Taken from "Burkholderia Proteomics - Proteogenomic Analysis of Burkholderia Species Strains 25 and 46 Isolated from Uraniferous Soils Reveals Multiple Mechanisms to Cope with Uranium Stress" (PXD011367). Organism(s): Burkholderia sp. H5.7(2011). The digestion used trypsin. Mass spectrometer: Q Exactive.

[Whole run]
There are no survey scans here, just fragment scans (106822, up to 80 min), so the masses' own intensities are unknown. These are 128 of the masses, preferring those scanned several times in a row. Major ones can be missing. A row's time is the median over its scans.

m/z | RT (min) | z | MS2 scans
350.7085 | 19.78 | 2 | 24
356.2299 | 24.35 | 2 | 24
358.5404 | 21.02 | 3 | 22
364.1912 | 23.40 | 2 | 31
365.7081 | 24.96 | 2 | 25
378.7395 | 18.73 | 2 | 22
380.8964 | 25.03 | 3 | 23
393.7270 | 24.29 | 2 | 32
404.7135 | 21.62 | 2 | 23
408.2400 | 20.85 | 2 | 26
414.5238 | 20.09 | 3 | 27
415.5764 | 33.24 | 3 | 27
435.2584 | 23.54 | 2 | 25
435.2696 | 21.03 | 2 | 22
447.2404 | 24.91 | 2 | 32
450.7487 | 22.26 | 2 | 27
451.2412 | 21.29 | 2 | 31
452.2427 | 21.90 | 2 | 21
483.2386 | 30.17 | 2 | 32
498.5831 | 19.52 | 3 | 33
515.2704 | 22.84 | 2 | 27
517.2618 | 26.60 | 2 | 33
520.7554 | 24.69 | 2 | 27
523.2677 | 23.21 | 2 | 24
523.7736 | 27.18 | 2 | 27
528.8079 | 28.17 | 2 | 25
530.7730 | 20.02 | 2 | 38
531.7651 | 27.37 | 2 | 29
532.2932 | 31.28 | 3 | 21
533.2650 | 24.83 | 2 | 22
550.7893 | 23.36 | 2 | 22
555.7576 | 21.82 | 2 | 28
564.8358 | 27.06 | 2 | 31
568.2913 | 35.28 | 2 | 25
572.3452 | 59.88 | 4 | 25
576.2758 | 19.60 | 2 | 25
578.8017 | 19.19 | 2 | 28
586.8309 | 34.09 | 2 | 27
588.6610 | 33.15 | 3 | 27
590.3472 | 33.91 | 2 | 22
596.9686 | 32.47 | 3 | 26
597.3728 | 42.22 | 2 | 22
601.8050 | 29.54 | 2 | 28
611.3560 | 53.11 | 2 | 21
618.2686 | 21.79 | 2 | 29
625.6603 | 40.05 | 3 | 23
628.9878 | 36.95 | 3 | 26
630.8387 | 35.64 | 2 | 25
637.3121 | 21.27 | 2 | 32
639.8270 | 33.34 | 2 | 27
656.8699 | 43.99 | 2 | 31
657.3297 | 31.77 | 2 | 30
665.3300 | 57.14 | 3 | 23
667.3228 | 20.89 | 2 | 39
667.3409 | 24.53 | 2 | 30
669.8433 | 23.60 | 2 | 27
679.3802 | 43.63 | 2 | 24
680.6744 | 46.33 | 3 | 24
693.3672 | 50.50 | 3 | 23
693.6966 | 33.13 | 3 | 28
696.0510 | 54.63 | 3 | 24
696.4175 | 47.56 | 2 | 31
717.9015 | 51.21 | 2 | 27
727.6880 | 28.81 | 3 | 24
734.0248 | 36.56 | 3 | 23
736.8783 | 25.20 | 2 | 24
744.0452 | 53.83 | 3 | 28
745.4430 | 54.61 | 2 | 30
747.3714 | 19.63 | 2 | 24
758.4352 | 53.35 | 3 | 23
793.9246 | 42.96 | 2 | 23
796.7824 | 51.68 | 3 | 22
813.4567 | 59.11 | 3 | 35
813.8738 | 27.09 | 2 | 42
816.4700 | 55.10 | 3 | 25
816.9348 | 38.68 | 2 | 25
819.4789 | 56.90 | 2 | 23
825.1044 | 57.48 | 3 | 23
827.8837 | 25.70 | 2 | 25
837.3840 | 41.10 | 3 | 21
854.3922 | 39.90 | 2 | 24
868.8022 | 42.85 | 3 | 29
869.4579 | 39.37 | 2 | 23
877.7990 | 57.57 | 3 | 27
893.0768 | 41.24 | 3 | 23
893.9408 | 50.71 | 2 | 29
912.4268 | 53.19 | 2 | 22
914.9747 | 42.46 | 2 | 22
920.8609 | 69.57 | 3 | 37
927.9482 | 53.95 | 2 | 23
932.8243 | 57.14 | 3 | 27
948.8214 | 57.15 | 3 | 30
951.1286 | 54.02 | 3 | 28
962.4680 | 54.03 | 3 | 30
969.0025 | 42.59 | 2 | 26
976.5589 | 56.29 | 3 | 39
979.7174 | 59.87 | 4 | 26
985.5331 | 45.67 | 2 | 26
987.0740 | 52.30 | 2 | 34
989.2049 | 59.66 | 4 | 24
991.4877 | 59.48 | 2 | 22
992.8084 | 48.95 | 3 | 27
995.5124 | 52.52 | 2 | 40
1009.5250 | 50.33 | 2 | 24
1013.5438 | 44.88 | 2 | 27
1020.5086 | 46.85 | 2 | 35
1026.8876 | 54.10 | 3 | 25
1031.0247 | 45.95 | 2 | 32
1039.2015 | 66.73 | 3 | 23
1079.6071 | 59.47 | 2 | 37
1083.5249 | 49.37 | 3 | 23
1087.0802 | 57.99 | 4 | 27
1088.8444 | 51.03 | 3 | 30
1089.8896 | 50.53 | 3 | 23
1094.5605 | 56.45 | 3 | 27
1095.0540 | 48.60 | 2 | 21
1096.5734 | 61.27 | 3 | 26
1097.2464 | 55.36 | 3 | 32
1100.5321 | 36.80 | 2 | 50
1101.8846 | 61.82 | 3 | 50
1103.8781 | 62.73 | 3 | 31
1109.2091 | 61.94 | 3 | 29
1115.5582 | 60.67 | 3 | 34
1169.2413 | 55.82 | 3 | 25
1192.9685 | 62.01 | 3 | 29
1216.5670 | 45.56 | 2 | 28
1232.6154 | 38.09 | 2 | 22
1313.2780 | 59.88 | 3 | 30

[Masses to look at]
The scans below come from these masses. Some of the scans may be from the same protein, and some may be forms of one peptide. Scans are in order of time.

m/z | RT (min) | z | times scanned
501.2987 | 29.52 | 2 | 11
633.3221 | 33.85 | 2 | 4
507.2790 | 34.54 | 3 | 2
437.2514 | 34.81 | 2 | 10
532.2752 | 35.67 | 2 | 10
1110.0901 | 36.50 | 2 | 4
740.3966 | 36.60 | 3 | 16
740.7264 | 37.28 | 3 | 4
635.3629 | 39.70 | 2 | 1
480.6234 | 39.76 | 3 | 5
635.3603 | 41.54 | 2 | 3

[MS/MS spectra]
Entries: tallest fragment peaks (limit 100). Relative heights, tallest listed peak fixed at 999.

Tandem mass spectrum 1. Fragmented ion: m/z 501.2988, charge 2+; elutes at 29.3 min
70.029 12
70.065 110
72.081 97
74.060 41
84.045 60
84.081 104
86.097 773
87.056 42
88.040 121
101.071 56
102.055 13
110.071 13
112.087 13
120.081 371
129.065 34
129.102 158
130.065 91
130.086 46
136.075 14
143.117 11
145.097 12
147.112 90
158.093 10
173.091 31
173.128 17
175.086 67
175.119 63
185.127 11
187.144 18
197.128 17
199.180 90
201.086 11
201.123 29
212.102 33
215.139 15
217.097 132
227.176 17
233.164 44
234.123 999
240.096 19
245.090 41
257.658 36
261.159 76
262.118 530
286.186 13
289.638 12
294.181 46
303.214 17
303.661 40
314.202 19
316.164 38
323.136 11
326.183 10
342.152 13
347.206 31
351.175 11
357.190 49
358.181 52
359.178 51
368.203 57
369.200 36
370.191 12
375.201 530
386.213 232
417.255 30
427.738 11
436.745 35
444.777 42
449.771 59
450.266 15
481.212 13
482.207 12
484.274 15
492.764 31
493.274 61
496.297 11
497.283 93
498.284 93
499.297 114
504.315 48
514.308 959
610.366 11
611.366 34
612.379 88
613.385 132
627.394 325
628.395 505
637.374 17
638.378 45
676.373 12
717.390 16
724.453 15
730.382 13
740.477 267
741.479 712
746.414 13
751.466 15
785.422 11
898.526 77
Fragment ions: 147.112: y1 +K; 303.214: y2 +R; 417.255: y3 +N; 514.308: y4 +P; 257.658: y4++; 627.394: y5 +I; 314.202: y5++; 740.477: y6 +L; 262.118: b2 +NF; 375.201: b3 +L; 129.102: y1-H2O; 130.086: y1-NH3; 286.186: y2-NH3; 496.297: y4-H2O; 497.283: y4-NH3; 610.366: y5-NH3; 245.090: b2-NH3; 357.190: b3-H2O; 87.056: a1; 234.123: a2; 347.206: a3; 199.180: int LI-CO; 212.102: int PN; 227.176: int LI; 233.164: int FL-CO; 261.159: int FL; 368.203: int PNR; 70.065: Imm-P; 84.081: Imm-K-NH3; 86.097: Imm-L/I; 112.087: Imm-R-NH3; 120.081: Imm-F
Interpretation: NFLIPNRK
How sure: almost certain, 99%
Other contenders: nothing close
From: Large ribosomal subunit protein bL9 (rplI, A0A107EAY8, Burkholderia ubonensis)

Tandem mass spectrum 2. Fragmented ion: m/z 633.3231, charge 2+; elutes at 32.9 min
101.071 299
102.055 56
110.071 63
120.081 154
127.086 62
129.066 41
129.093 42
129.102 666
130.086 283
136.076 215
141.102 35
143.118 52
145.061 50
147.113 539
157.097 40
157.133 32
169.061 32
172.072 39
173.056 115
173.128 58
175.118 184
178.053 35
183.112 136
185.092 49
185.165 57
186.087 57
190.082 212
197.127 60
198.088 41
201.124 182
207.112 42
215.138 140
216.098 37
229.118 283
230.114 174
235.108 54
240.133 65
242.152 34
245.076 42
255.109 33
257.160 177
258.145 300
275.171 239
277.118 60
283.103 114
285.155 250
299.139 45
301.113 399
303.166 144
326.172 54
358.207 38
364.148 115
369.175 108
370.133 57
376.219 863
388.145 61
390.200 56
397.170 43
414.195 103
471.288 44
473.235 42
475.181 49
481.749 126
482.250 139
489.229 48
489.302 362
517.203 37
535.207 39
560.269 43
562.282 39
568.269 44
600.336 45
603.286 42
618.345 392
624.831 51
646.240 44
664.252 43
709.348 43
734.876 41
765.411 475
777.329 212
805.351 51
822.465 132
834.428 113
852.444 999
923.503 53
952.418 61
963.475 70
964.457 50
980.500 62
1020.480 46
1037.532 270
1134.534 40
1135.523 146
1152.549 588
Fragment ions: 147.113: y1 +K; 275.171: y2 +Q; 376.219: y3 +T; 489.302: y4 +I; 618.345: y5 +E; 765.411: y6 +F; 852.444: y7 +S; 980.500: y8 +Q; 1037.532: y9 +G; 1152.549: y10 +N(deam); 229.118: b2 +LN(deam); 414.195: b4 +GQ; 129.102: y1-H2O; 130.086: y1-NH3; 257.160: y2-H2O; 358.207: y3-H2O; 471.288: y4-H2O; 600.336: y5-H2O; 834.428: y7-H2O; 963.475: y8-NH3; 481.749: y8-H2O++; 1134.534: y10-H2O; 1135.523: y10-NH3; 568.269: y10-NH3++; 397.170: b4-NH3; 201.124: a2; 258.145: a3; 145.061: int N(deam)G-CO; 173.056: int N(deam)G; 186.087: int GQ; 197.127: int IT-H2O; 198.088: int QS-H2O; 207.112: int SF-CO; 215.138: int IT; 216.098: int QS; 230.114: int TQ; 235.108: int SF; 277.118: int FE; 301.113: int N(deam)GQ; 364.148: int SFE; 388.145: int N(deam)GQS; 390.200: int FEI; 101.071: Imm-Q; 102.055: Imm-E; 120.081: Imm-F; 482.250: y8-H2O++ iso1
Interpretation: LN(deam)GQSFEITQK
How sure: almost certain, 99%
Other contenders: nothing close
From: a variant or close relative of Large ribosomal subunit protein bL9 (rplI, A0A107EAY8, Burkholderia ubonensis)

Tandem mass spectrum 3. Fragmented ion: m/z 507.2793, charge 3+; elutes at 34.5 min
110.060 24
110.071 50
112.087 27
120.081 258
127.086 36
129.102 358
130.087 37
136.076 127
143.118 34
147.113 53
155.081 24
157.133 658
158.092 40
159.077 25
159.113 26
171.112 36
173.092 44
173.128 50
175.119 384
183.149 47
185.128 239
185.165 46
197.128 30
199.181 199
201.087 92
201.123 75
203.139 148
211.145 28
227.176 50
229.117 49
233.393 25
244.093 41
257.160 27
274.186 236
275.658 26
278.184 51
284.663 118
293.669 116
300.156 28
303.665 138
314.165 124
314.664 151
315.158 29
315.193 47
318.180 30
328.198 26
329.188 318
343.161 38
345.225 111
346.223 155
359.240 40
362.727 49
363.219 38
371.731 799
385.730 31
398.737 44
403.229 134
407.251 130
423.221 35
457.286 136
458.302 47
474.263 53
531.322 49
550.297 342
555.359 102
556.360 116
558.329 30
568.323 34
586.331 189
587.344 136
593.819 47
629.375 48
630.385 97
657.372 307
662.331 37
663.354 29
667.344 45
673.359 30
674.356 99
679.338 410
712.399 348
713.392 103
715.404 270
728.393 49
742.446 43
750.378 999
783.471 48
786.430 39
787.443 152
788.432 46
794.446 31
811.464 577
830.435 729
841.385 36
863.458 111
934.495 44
Fragment ions: 175.119: y1 +R; 274.186: y2 +V; 403.229: y3 +E; 550.297: y4 +F; 275.658: y4++; 679.338: y5 +E; 750.378: y6 +A; 863.458: y7 +I; 934.495: y8 +A; 329.188: b3 +RAT; 457.286: b4 +K; 586.331: b5 +E; 293.669: b5++; 657.372: b6 +A; 385.730: b7++ +I; 673.359: b12++; 158.092: y1-NH3; 257.160: y2-NH3; 423.221: y7-H2O++; 568.323: b5-H2O; 284.663: b5-H2O++; 629.375: a6; 112.087: Imm-R-NH3; 120.081: Imm-F
Interpretation: RATKEAIAEFEVR
How sure: almost certain, 99%
Other contenders: nothing close
From: Large ribosomal subunit protein bL9 (rplI, A0A107EAY8, Burkholderia ubonensis)

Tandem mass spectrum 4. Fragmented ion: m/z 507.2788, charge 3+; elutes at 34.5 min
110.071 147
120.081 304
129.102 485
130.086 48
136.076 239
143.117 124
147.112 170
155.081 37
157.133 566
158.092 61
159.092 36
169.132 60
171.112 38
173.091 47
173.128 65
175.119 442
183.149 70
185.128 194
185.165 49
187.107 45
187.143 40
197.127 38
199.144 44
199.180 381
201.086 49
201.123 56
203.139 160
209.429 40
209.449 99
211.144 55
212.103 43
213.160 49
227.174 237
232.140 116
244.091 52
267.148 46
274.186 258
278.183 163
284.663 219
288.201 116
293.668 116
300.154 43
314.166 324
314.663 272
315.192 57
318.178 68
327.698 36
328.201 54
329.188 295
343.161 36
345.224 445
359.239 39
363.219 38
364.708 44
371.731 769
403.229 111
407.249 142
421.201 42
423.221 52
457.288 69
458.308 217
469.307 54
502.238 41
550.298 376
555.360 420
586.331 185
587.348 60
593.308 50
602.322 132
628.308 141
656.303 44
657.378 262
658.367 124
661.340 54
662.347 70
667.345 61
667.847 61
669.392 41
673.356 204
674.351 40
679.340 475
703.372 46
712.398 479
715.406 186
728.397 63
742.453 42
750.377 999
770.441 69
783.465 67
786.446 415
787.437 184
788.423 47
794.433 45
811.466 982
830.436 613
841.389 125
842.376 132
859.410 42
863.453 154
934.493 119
Same precursor as scan 3 and at about the same time. Shared peaks include scan 3's y1, y2, y3, y4, y5, y6, y7 and y8.
Fragment ions: 175.119: y1 +R; 274.186: y2 +V; 403.229: y3 +E; 550.298: y4 +F; 679.340: y5 +E; 750.377: y6 +A; 863.453: y7 +I; 934.493: y8 +A; 457.288: b4; 586.331: b5 +E; 293.668: b5++; 673.356: b12++; 158.092: y1-NH3; 284.663: b5-H2O++; 120.081: Imm-F
Interpretation: RATKEAIAEFEVR
How sure: almost certain, 99%
Other contenders: nothing close
From: Large ribosomal subunit protein bL9 (rplI, A0A107EAY8, Burkholderia ubonensis)

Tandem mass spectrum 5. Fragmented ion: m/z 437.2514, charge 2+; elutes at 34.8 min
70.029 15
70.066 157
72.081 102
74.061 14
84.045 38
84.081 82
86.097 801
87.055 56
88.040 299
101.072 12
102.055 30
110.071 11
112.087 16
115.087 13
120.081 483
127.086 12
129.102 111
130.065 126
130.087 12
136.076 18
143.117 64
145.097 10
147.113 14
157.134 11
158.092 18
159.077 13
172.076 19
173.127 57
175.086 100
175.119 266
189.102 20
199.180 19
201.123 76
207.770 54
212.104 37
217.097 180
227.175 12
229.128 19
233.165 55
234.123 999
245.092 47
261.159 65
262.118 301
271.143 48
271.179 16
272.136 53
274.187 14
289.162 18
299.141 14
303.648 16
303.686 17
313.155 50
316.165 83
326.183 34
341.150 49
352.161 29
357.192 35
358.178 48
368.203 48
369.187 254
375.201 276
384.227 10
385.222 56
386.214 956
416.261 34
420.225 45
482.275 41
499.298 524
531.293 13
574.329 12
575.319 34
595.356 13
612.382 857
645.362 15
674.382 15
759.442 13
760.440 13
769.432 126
Compared with scan 1, the neutral mass is about 128.09 Da lighter. The peaks in common include scan 1's b2 and b3. Moved by the same mass: scan 1's y2 to 175.119 (y1 here), y3 to 289.162 (y2 here), y4 to 386.214 (y3 here), y5 to 499.298 (y4 here), y6 to 612.382 (y5 here).
Fragment ions: 175.119: y1 +R; 289.162: y2 +N; 386.214: y3 +P; 499.298: y4 +I; 612.382: y5 +L; 262.118: b2 +NF; 375.201: b3 +L; 158.092: y1-NH3; 272.136: y2-NH3; 368.203: y3-H2O; 369.187: y3-NH3; 482.275: y4-NH3; 595.356: y5-NH3; 245.092: b2-NH3; 357.192: b3-H2O; 358.178: b3-NH3; 87.055: a1; 234.123: a2; 199.180: int LI-CO; 212.104: int PN; 227.175: int LI; 233.165: int FL-CO; 261.159: int FL; 70.066: Imm-P; 86.097: Imm-L/I; 112.087: Imm-R-NH3; 120.081: Imm-F
Interpretation: NFLIPNR
How sure: almost certain, 99%
Other contenders: nothing close
From: Large ribosomal subunit protein bL9 (rplI, A0A107EAY8, Burkholderia ubonensis)

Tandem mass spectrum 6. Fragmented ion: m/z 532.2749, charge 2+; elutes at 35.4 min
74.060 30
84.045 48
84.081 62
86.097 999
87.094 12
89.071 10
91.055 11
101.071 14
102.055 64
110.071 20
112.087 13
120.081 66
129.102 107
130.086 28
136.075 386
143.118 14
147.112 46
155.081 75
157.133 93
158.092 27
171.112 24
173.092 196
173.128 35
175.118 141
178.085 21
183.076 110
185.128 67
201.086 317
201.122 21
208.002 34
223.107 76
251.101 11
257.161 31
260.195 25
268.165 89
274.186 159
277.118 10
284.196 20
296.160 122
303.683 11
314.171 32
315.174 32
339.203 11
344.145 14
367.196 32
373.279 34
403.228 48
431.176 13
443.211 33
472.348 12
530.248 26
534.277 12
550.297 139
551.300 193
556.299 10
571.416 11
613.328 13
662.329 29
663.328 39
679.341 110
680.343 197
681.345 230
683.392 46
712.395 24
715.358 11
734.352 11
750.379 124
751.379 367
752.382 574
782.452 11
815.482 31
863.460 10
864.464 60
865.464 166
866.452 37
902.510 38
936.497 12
Against scan 4, the neutral mass is about 456.28 Da lighter. Recurring here: scan 4's y1, y2, y3, y4, y5, y6 and y7.
Fragment ions: 175.118: y1 +R; 274.186: y2 +V; 403.228: y3 +E; 550.297: y4 +F; 679.341: y5 +E; 750.379: y6 +A; 863.460: y7 +I; 201.086: b2 +EA; 314.171: b3 +I; 158.092: y1-NH3; 257.161: y2-NH3; 183.076: b2-H2O; 296.160: b3-H2O; 367.196: b4-H2O; 102.055: a1; 173.092: a2; 157.133: int AI-CO; 185.128: int AI; 277.118: int EF; 84.045: Imm-E-H2O; 86.097: Imm-L/I; 112.087: Imm-R-NH3; 120.081: Imm-F
Interpretation: EAIAEFEVR
How sure: almost certain, 99%
Other contenders: nothing close
From: Large ribosomal subunit protein bL9 (rplI, A0A107EAY8, Burkholderia ubonensis)

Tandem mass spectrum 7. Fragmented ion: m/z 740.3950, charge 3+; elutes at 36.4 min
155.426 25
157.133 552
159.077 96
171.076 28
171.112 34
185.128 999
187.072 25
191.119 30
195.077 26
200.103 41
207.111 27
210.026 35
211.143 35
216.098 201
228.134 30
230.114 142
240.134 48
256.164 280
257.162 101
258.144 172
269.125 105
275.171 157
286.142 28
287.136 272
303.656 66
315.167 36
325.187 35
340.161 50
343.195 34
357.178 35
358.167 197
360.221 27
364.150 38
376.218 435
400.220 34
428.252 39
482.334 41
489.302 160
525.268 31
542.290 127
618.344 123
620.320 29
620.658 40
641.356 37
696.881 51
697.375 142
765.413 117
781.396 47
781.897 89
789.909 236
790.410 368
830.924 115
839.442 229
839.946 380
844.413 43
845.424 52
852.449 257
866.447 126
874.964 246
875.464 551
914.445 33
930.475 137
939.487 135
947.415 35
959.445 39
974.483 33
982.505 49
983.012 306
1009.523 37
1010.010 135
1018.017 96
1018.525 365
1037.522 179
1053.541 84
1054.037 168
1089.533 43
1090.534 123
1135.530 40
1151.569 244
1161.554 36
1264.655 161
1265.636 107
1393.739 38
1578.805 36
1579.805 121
Against scan 2, this peptide measures about 953.53 Da heavier. Recurring here: that scan's y2, y3, y4, y5, y6, y7 and y9.
Fragment ions: 275.171: y2 +QK; 376.218: y3 +T; 489.302: y4 +I; 618.344: y5 +E; 765.413: y6 +F; 852.449: y7 +S; 1037.522: y9 +GQ; 1151.569: y10 +N; 1264.655: y11 +L; 696.881: y12++ +K; 1578.805: y14 +GE; 789.909: y14++; 839.442: y15++ +V; 874.964: y16++ +A; 982.505: y18++ +SQ; 1018.017: y19++ +A; 1053.541: y20++ +A; 185.128: b2 +LA; 256.164: b3 +A; 343.195: b4 +S; 542.290: b6 +QA; 641.356: b7 +V; 257.162: y2-H2O; 258.144: y2-NH3; 781.396: y14-NH3++; 830.924: y15-NH3++; 866.447: y16-NH3++; 930.475: y17-NH3++; 1009.523: y19-NH3++; 325.187: b4-H2O; 525.268: b6-NH3; 157.133: a2; 159.077: int AS; 171.112: int AV; 187.072: int GE; 200.103: int QA; 216.098: int SQ; 228.134: int LN; 230.114: int TQ; 269.125: int ASQ-H2O; 287.136: int ASQ; 315.167: int GEK; 357.178: int AVGE; 364.150: int SFE; 428.252: int GEKL; 790.410: y14++ iso1; 839.946: y15++ iso1; 1054.037: y20++ iso1
Interpretation: LAASQAVGEKLNGQSFEITQK
How sure: almost certain, 99%
Other contenders: nothing close
From: a variant or close relative of Large ribosomal subunit protein bL9 (rplI, A0A107EAY8, Burkholderia ubonensis)

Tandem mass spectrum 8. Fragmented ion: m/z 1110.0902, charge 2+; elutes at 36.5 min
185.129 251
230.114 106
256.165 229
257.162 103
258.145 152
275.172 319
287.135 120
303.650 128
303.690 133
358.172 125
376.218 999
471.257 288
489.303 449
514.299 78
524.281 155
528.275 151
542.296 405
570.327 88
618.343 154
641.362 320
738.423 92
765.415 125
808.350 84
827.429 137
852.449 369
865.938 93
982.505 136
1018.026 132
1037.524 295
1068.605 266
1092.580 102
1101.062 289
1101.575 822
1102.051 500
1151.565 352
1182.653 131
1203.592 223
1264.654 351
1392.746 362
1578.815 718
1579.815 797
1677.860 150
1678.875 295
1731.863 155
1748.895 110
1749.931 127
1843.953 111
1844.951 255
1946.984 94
The same neutral mass as scan 7, at another charge and at about the same time. The peaks in common include scan 7's y6, y7, y9, y10, y11, y14, y18++ and y19++.
Fragment ions: 275.172: y2 +QK; 376.218: y3 +T; 489.303: y4 +I; 618.343: y5 +E; 765.415: y6 +F; 852.449: y7 +S; 1037.524: y9 +GQ; 1151.565: y10 +N; 1264.654: y11 +L; 1392.746: y12 +K; 1578.815: y14 +GE; 1677.860: y15 +V; 1748.895: y16 +A; 982.505: y18++ +SQ; 1018.026: y19++ +A; 185.129: b2 +LA; 256.165: b3 +A; 471.257: b5 +SQ; 542.296: b6 +A; 641.362: b7 +V; 827.429: b9 +GE; 1068.605: b11 +KL; 1182.653: b12 +N; 865.938: b17++; 1843.953: b18 +I; 257.162: y2-H2O; 258.145: y2-NH3; 1946.984: y18-NH3; 524.281: b6-H2O; 514.299: a6; 1101.575: prec-NH3++; 230.114: int TQ; 287.135: int ASQ; 358.172: int AASQ; 1579.815: y14 iso1; 1678.875: y15 iso1
Interpretation: LAASQAVGEKLNGQSFEITQK
How sure: almost certain, 99%
Other contenders: nothing close
From: a variant or close relative of Large ribosomal subunit protein bL9 (rplI, A0A107EAY8, Burkholderia ubonensis)

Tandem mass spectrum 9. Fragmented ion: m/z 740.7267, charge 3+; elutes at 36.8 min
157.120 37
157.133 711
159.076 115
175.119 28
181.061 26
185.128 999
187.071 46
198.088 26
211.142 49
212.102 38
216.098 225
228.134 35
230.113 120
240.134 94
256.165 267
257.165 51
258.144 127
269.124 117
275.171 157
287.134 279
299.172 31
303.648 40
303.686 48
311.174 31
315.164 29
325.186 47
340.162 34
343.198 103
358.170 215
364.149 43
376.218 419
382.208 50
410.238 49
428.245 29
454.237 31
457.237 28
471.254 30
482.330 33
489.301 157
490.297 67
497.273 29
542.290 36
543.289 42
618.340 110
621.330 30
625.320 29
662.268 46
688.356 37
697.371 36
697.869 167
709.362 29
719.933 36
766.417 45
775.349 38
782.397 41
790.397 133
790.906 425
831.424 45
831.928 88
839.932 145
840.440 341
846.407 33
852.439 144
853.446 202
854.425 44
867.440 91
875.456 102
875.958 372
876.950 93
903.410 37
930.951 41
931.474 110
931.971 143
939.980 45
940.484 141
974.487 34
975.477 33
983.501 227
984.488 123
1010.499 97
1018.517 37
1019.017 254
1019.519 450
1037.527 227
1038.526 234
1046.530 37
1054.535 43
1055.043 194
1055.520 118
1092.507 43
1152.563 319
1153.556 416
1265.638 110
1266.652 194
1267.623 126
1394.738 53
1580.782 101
Relative to scan 8, the neutral mass is about 0.99 Da heavier. Recurring here: that scan's b5, b6, y2, y3, y4, y5, y7 and y9. Shifted by that mass, divided by the ion's charge: scan 8's y10 to 1152.563, y11 to 1265.638, y19++ to 1018.517.
Fragment ions: 275.171: y2 +QK; 376.218: y3 +T; 489.301: y4 +I; 618.340: y5 +E; 852.439: y7 +SF; 1037.527: y9 +GQ; 1152.563: y10 +N(deam); 1265.638: y11 +L; 697.371: y12++ +K; 790.397: y14++ +GE; 839.932: y15++ +V; 875.456: y16++ +A; 1018.517: y19++ +ASQ; 185.128: b2 +LA; 256.165: b3 +A; 343.198: b4 +S; 471.254: b5 +Q; 542.290: b6 +A; 258.144: y2-NH3; 1019.519: y9-H2O; 688.356: y12-H2O++; 831.424: y15-NH3++; 974.487: y18-NH3++; 325.186: b4-H2O; 454.237: b5-NH3; 157.133: a2; 159.076: int AS; 187.071: int GE; 198.088: int SQ-H2O; 212.102: int TQ-H2O; 216.098: int SQ; 228.134: int AVG; 230.113: int TQ; 269.124: int ASQ-H2O; 287.134: int ASQ; 299.172: int QAV; 315.164: int GEK; 358.170: int AASQ; 364.149: int SFE; 831.928: y15-NH3++ iso1; 1038.526: y9 iso1
Interpretation: LAASQAVGEKLN(deam)GQSFEITQK
How sure: almost certain, 98%
Other contenders: nothing close
From: a variant or close relative of Large ribosomal subunit protein bL9 (rplI, A0A107EAY8, Burkholderia ubonensis)

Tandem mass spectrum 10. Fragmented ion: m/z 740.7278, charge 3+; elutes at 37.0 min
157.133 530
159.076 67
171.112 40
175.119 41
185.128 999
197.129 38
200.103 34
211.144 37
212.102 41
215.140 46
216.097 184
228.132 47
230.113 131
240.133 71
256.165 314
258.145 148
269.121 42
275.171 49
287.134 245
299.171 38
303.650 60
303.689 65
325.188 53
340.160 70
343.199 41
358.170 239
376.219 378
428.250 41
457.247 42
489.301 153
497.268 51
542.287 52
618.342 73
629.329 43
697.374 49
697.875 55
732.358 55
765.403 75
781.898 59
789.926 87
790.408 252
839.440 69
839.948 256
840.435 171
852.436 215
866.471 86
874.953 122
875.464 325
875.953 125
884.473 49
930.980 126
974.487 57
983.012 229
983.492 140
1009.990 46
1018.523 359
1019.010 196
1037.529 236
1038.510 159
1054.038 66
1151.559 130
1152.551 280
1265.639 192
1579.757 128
The same precursor as scan 9 and at about the same time. The peaks in common include scan 9's y9, y10, y11, y12++, y14++, y15++, y16++ and y19++.
Fragment ions: 275.171: y2 +QK; 376.219: y3 +T; 489.301: y4 +I; 618.342: y5 +E; 765.403: y6 +F; 852.436: y7 +S; 1037.529: y9 +GQ; 1152.551: y10 +N(deam); 1265.639: y11 +L; 697.374: y12++ +K; 790.408: y14++ +GE; 839.948: y15++ +V; 875.464: y16++ +A; 983.012: y18++ +SQ; 1018.523: y19++ +A; 1054.038: y20++ +A; 185.128: b2 +LA; 256.165: b3 +A; 343.199: b4 +S; 542.287: b6 +QA; 258.145: y2-NH3; 781.898: y14-NH3++; 930.980: y17-NH3++; 974.487: y18-NH3++; 1009.990: y19-NH3++; 325.188: b4-H2O; 157.133: a2; 159.076: int AS; 171.112: int AV; 197.129: int IT-H2O; 200.103: int QA; 212.102: int TQ-H2O; 215.140: int IT; 216.097: int SQ; 228.132: int AVG; 230.113: int TQ; 287.134: int ASQ; 299.171: int QAV; 358.170: int AASQ; 428.250: int GEKL; 697.875: y12++ iso1
Interpretation: LAASQAVGEKLN(deam)GQSFEITQK
How sure: highly likely, 90%
Other contenders: LAASQAVGEKLNGQ(deam)SFEITQK (less likely, 5%)
The site of the modification is ambiguous.
From: a variant or close relative of Large ribosomal subunit protein bL9 (rplI, A0A107EAY8, Burkholderia ubonensis)

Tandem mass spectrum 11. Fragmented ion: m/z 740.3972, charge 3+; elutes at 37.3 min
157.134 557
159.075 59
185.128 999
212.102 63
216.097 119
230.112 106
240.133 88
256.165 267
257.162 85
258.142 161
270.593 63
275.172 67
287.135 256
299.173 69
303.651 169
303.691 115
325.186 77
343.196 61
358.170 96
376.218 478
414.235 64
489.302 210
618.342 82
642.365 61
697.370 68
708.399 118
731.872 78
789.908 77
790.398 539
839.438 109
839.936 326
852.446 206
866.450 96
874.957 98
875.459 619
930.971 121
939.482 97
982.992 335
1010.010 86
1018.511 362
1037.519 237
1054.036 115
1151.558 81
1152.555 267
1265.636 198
The same neutral mass as scan 8, in a different charge state. The peaks in common include scan 8's b3, y2, y3, y4, y5, y7, y9 and y10.
Fragment ions: 275.172: y2 +QK; 376.218: y3 +T; 489.302: y4 +I; 618.342: y5 +E; 852.446: y7 +SF; 1037.519: y9 +GQ; 1151.558: y10 +N; 789.908: y14++; 839.438: y15++ +V; 874.957: y16++ +A; 185.128: b2 +LA; 256.165: b3 +A; 343.196: b4 +S; 257.162: y2-H2O; 258.142: y2-NH3; 866.450: y16-NH3++; 325.186: b4-H2O; 157.134: a2; 159.075: int AS; 212.102: int TQ-H2O; 216.097: int SQ; 230.112: int TQ; 287.135: int ASQ; 358.170: int AASQ; 414.235: int VGEK
Interpretation: LAASQAVGEKLNGQSFEITQK
How sure: almost certain, 99%
Other contenders: nothing close
From: a variant or close relative of Large ribosomal subunit protein bL9 (rplI, A0A107EAY8, Burkholderia ubonensis)

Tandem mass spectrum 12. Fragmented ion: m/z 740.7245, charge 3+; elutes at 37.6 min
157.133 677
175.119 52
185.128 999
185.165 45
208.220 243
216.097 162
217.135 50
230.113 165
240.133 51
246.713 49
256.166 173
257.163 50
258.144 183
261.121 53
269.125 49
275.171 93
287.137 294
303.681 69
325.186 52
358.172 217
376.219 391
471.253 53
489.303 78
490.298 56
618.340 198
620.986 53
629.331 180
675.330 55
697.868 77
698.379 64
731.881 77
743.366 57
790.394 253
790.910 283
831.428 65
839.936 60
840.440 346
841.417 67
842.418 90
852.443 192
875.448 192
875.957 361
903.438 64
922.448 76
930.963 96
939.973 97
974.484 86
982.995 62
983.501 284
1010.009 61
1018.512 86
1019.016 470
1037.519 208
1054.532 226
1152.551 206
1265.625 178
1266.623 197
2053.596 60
Same precursor as scan 9. Shared peaks include that scan's y7, y9, y10, y11, y14++, y15++, y16++ and y19++.
Fragment ions: 275.171: y2 +QK; 376.219: y3 +T; 489.303: y4 +I; 618.340: y5 +E; 852.443: y7 +SF; 1037.519: y9 +GQ; 1152.551: y10 +N(deam); 1265.625: y11 +L; 790.394: y14++ +GEK; 839.936: y15++ +V; 875.448: y16++ +A; 982.995: y18++ +SQ; 1018.512: y19++ +A; 185.128: b2 +LA; 256.166: b3 +A; 471.253: b5 +SQ; 698.379: b8 +AVG; 258.144: y2-NH3; 831.428: y15-NH3++; 930.963: y17-NH3++; 974.484: y18-NH3++; 1010.009: y19-NH3++; 325.186: b4-H2O; 157.133: a2; 216.097: int SQ; 230.113: int TQ; 358.172: int AASQ; 875.957: y16++ iso1; 1266.623: y11 iso1
Interpretation: LAASQAVGEKLN(deam)GQSFEITQK
How sure: almost certain, 99%
Other contenders: nothing close
From: a variant or close relative of Large ribosomal subunit protein bL9 (rplI, A0A107EAY8, Burkholderia ubonensis)

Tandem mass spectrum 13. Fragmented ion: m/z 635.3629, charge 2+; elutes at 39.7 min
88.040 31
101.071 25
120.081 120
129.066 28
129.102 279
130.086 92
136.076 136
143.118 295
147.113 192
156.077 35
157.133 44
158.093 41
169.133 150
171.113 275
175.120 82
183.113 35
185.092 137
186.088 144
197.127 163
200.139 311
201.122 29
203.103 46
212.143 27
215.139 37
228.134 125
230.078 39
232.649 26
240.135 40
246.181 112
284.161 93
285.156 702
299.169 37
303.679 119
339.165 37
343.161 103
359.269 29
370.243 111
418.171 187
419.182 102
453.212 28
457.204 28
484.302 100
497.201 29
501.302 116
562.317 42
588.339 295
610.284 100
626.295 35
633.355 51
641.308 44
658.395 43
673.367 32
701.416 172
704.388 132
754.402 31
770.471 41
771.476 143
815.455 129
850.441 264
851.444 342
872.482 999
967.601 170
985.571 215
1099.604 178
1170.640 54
Fragment ions: 147.113: y1 +K; 246.181: y2 +V; 359.269: y3 +I; 588.339: y5 +GD(cam); 701.416: y6 +L; 815.455: y7 +N; 872.482: y8 +G; 985.571: y9 +L; 1099.604: y10 +N; 1170.640: y11 +A; 171.113: b2 +VA; 285.156: b3 +N; 129.102: y1-H2O; 130.086: y1-NH3; 143.118: a2; 158.093: int AN-CO; 186.088: int AN; 200.139: int NL-CO; 228.134: int NL; 230.078: int GD(cam); 299.169: int ANL; 343.161: int LGD(cam); 457.204: int NLGD(cam)
Interpretation: VANLGNLGD(cam)IVK
How sure: more likely than not, 75%
Other contenders: nothing close
From: Large ribosomal subunit protein bL9 (rplI, A0A107EAY8, Burkholderia ubonensis), if the peptide is right

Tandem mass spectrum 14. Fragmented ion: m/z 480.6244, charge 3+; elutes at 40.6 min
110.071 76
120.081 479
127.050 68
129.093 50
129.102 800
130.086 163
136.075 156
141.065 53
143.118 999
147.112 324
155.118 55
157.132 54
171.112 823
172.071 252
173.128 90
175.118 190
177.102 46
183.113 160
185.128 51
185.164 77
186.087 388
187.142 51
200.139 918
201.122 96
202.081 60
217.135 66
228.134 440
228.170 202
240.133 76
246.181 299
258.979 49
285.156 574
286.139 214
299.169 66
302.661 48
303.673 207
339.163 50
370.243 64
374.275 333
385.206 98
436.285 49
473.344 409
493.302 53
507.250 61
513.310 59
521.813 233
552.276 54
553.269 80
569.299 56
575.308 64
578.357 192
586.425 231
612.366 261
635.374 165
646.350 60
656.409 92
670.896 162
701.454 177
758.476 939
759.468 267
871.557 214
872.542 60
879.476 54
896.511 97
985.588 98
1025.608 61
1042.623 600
Fragment ions: 147.112: y1 +K; 246.181: y2 +V; 374.275: y3 +K; 473.344: y4 +V; 586.425: y5 +I; 701.454: y6 +D; 758.476: y7 +G; 871.557: y8 +L; 436.285: y8++; 985.588: y9 +N; 493.302: y9++; 1042.623: y10 +G; 521.813: y10++; 578.357: y11++ +L; 635.374: y12++ +N; 670.896: y13++ +A; 171.112: b2 +VA; 285.156: b3 +N; 569.299: b6 +LGN; 129.102: y1-H2O; 130.086: y1-NH3; 228.170: y2-H2O; 1025.608: y10-NH3; 552.276: b6-NH3; 143.118: a2; 172.071: int GN; 186.087: int AN; 200.139: int NL-CO; 228.134: int NL; 286.139: int LGD; 299.169: int ANL; 385.206: int GDIV
Interpretation: VANLGNLGDIVKVK
How sure: almost certain, 99%
Other contenders: nothing close
From: Large ribosomal subunit protein bL9 (rplI, A0A107EAY8, Burkholderia ubonensis)

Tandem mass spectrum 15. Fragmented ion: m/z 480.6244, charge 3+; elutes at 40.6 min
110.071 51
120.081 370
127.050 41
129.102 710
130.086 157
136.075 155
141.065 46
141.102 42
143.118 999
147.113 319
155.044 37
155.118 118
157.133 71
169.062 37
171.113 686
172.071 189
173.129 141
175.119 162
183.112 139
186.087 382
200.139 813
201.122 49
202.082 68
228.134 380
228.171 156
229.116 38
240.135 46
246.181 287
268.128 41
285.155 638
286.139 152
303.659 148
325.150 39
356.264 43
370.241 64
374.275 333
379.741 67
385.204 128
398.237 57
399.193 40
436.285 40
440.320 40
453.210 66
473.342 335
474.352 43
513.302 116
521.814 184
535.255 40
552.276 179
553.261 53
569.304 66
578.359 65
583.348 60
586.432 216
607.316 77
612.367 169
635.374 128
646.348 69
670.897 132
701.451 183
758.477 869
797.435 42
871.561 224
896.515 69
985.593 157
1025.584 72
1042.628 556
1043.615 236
The same precursor as scan 14 and at about the same time. Recurring here: that scan's y8, y8++, y9, y10, y10++, y11++, y12++ and y13++.
Fragment ions: 147.113: y1 +K; 246.181: y2 +V; 374.275: y3 +K; 473.342: y4 +V; 586.432: y5 +I; 701.451: y6 +D; 758.477: y7 +G; 379.741: y7++; 871.561: y8 +L; 436.285: y8++; 985.593: y9 +N; 1042.628: y10 +G; 521.814: y10++; 578.359: y11++ +L; 635.374: y12++ +N; 670.897: y13++ +A; 171.113: b2 +VA; 285.155: b3 +N; 398.237: b4 +L; 569.304: b6 +GN; 129.102: y1-H2O; 130.086: y1-NH3; 228.171: y2-H2O; 356.264: y3-H2O; 1025.584: y10-NH3; 513.302: y10-NH3++; 268.128: b3-NH3; 552.276: b6-NH3; 143.118: a2; 172.071: int GN; 186.087: int AN; 200.139: int NL-CO; 201.122: int DI-CO; 228.134: int NL; 229.116: int DI; 286.139: int LGD; 440.320: int IVKV
Interpretation: VANLGNLGDIVKVK
How sure: almost certain, 99%
Other contenders: nothing close
From: Large ribosomal subunit protein bL9 (rplI, A0A107EAY8, Burkholderia ubonensis)

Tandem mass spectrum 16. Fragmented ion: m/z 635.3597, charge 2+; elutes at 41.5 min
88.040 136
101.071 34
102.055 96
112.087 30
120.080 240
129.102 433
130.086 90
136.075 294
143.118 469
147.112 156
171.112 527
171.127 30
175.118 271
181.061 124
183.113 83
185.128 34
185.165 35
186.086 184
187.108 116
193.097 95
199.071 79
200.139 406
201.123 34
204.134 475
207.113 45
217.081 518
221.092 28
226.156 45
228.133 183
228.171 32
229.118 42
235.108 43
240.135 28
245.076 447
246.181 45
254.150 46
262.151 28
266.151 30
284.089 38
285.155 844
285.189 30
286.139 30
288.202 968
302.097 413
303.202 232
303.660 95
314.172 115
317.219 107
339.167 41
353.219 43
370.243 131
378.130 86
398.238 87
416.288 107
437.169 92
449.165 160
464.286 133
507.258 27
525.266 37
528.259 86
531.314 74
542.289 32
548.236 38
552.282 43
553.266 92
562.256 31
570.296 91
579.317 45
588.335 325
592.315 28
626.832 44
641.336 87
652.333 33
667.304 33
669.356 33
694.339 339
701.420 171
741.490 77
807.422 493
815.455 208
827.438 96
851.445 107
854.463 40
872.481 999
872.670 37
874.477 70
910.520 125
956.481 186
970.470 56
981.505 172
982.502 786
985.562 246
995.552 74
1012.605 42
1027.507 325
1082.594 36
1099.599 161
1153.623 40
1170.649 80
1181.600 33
Fragment ions: 147.112: y1 +K; 246.181: y2 +V; 531.314: y4 +D(cam)I; 588.335: y5 +G; 701.420: y6 +L; 815.455: y7 +N; 872.481: y8 +G; 985.562: y9 +L; 1099.599: y10 +N; 1170.649: y11 +A; 171.112: b2 +VA; 285.155: b3 +N; 398.238: b4 +L; 129.102: y1-H2O; 130.086: y1-NH3; 228.171: y2-H2O; 854.463: y8-H2O; 1082.594: y10-NH3; 1153.623: y11-NH3; 552.282: b6-NH3; 143.118: a2; 370.243: a4
Interpretation: VANLGNLGD(cam)IVK
How sure: less likely, 25%
Other contenders: VANLGNLGDIVK(cam) (less likely, 5%)
The site of the modification is ambiguous.
From: Large ribosomal subunit protein bL9 (rplI, A0A107EAY8, Burkholderia ubonensis), if the peptide is right

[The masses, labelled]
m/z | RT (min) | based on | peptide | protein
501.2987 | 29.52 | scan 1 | NFLIPNRK | rplI
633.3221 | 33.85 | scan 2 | LN(deam)GQSFEITQK | a variant or close relative of rplI
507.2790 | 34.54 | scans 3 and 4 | RATKEAIAEFEVR | rplI
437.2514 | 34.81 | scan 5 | NFLIPNR | rplI
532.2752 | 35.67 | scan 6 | EAIAEFEVR | rplI
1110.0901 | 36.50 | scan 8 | LAASQAVGEKLNGQSFEITQK | a variant or close relative of rplI
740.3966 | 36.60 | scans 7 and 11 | LAASQAVGEKLNGQSFEITQK | a variant or close relative of rplI
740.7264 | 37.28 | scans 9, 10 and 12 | LAASQAVGEKLN(deam)GQSFEITQK | a variant or close relative of rplI
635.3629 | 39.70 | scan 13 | VANLGNLGD(cam)IVK (uncertain) | rplI, if the peptide is right
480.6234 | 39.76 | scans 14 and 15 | VANLGNLGDIVKVK | rplI
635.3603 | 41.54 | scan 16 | VANLGNLGD(cam)IVK (only a guess) | rplI, if the peptide is right

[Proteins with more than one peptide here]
- Scans 1, 2, 3, 4, 5, 6, 7, 8, 9, 10, 11, 12, 14 and 15: 7 peptides of Large ribosomal subunit protein bL9 (rplI, A0A107EAY8, Burkholderia ubonensis) or of its close relatives. Scans 13 and 16 may belong here too.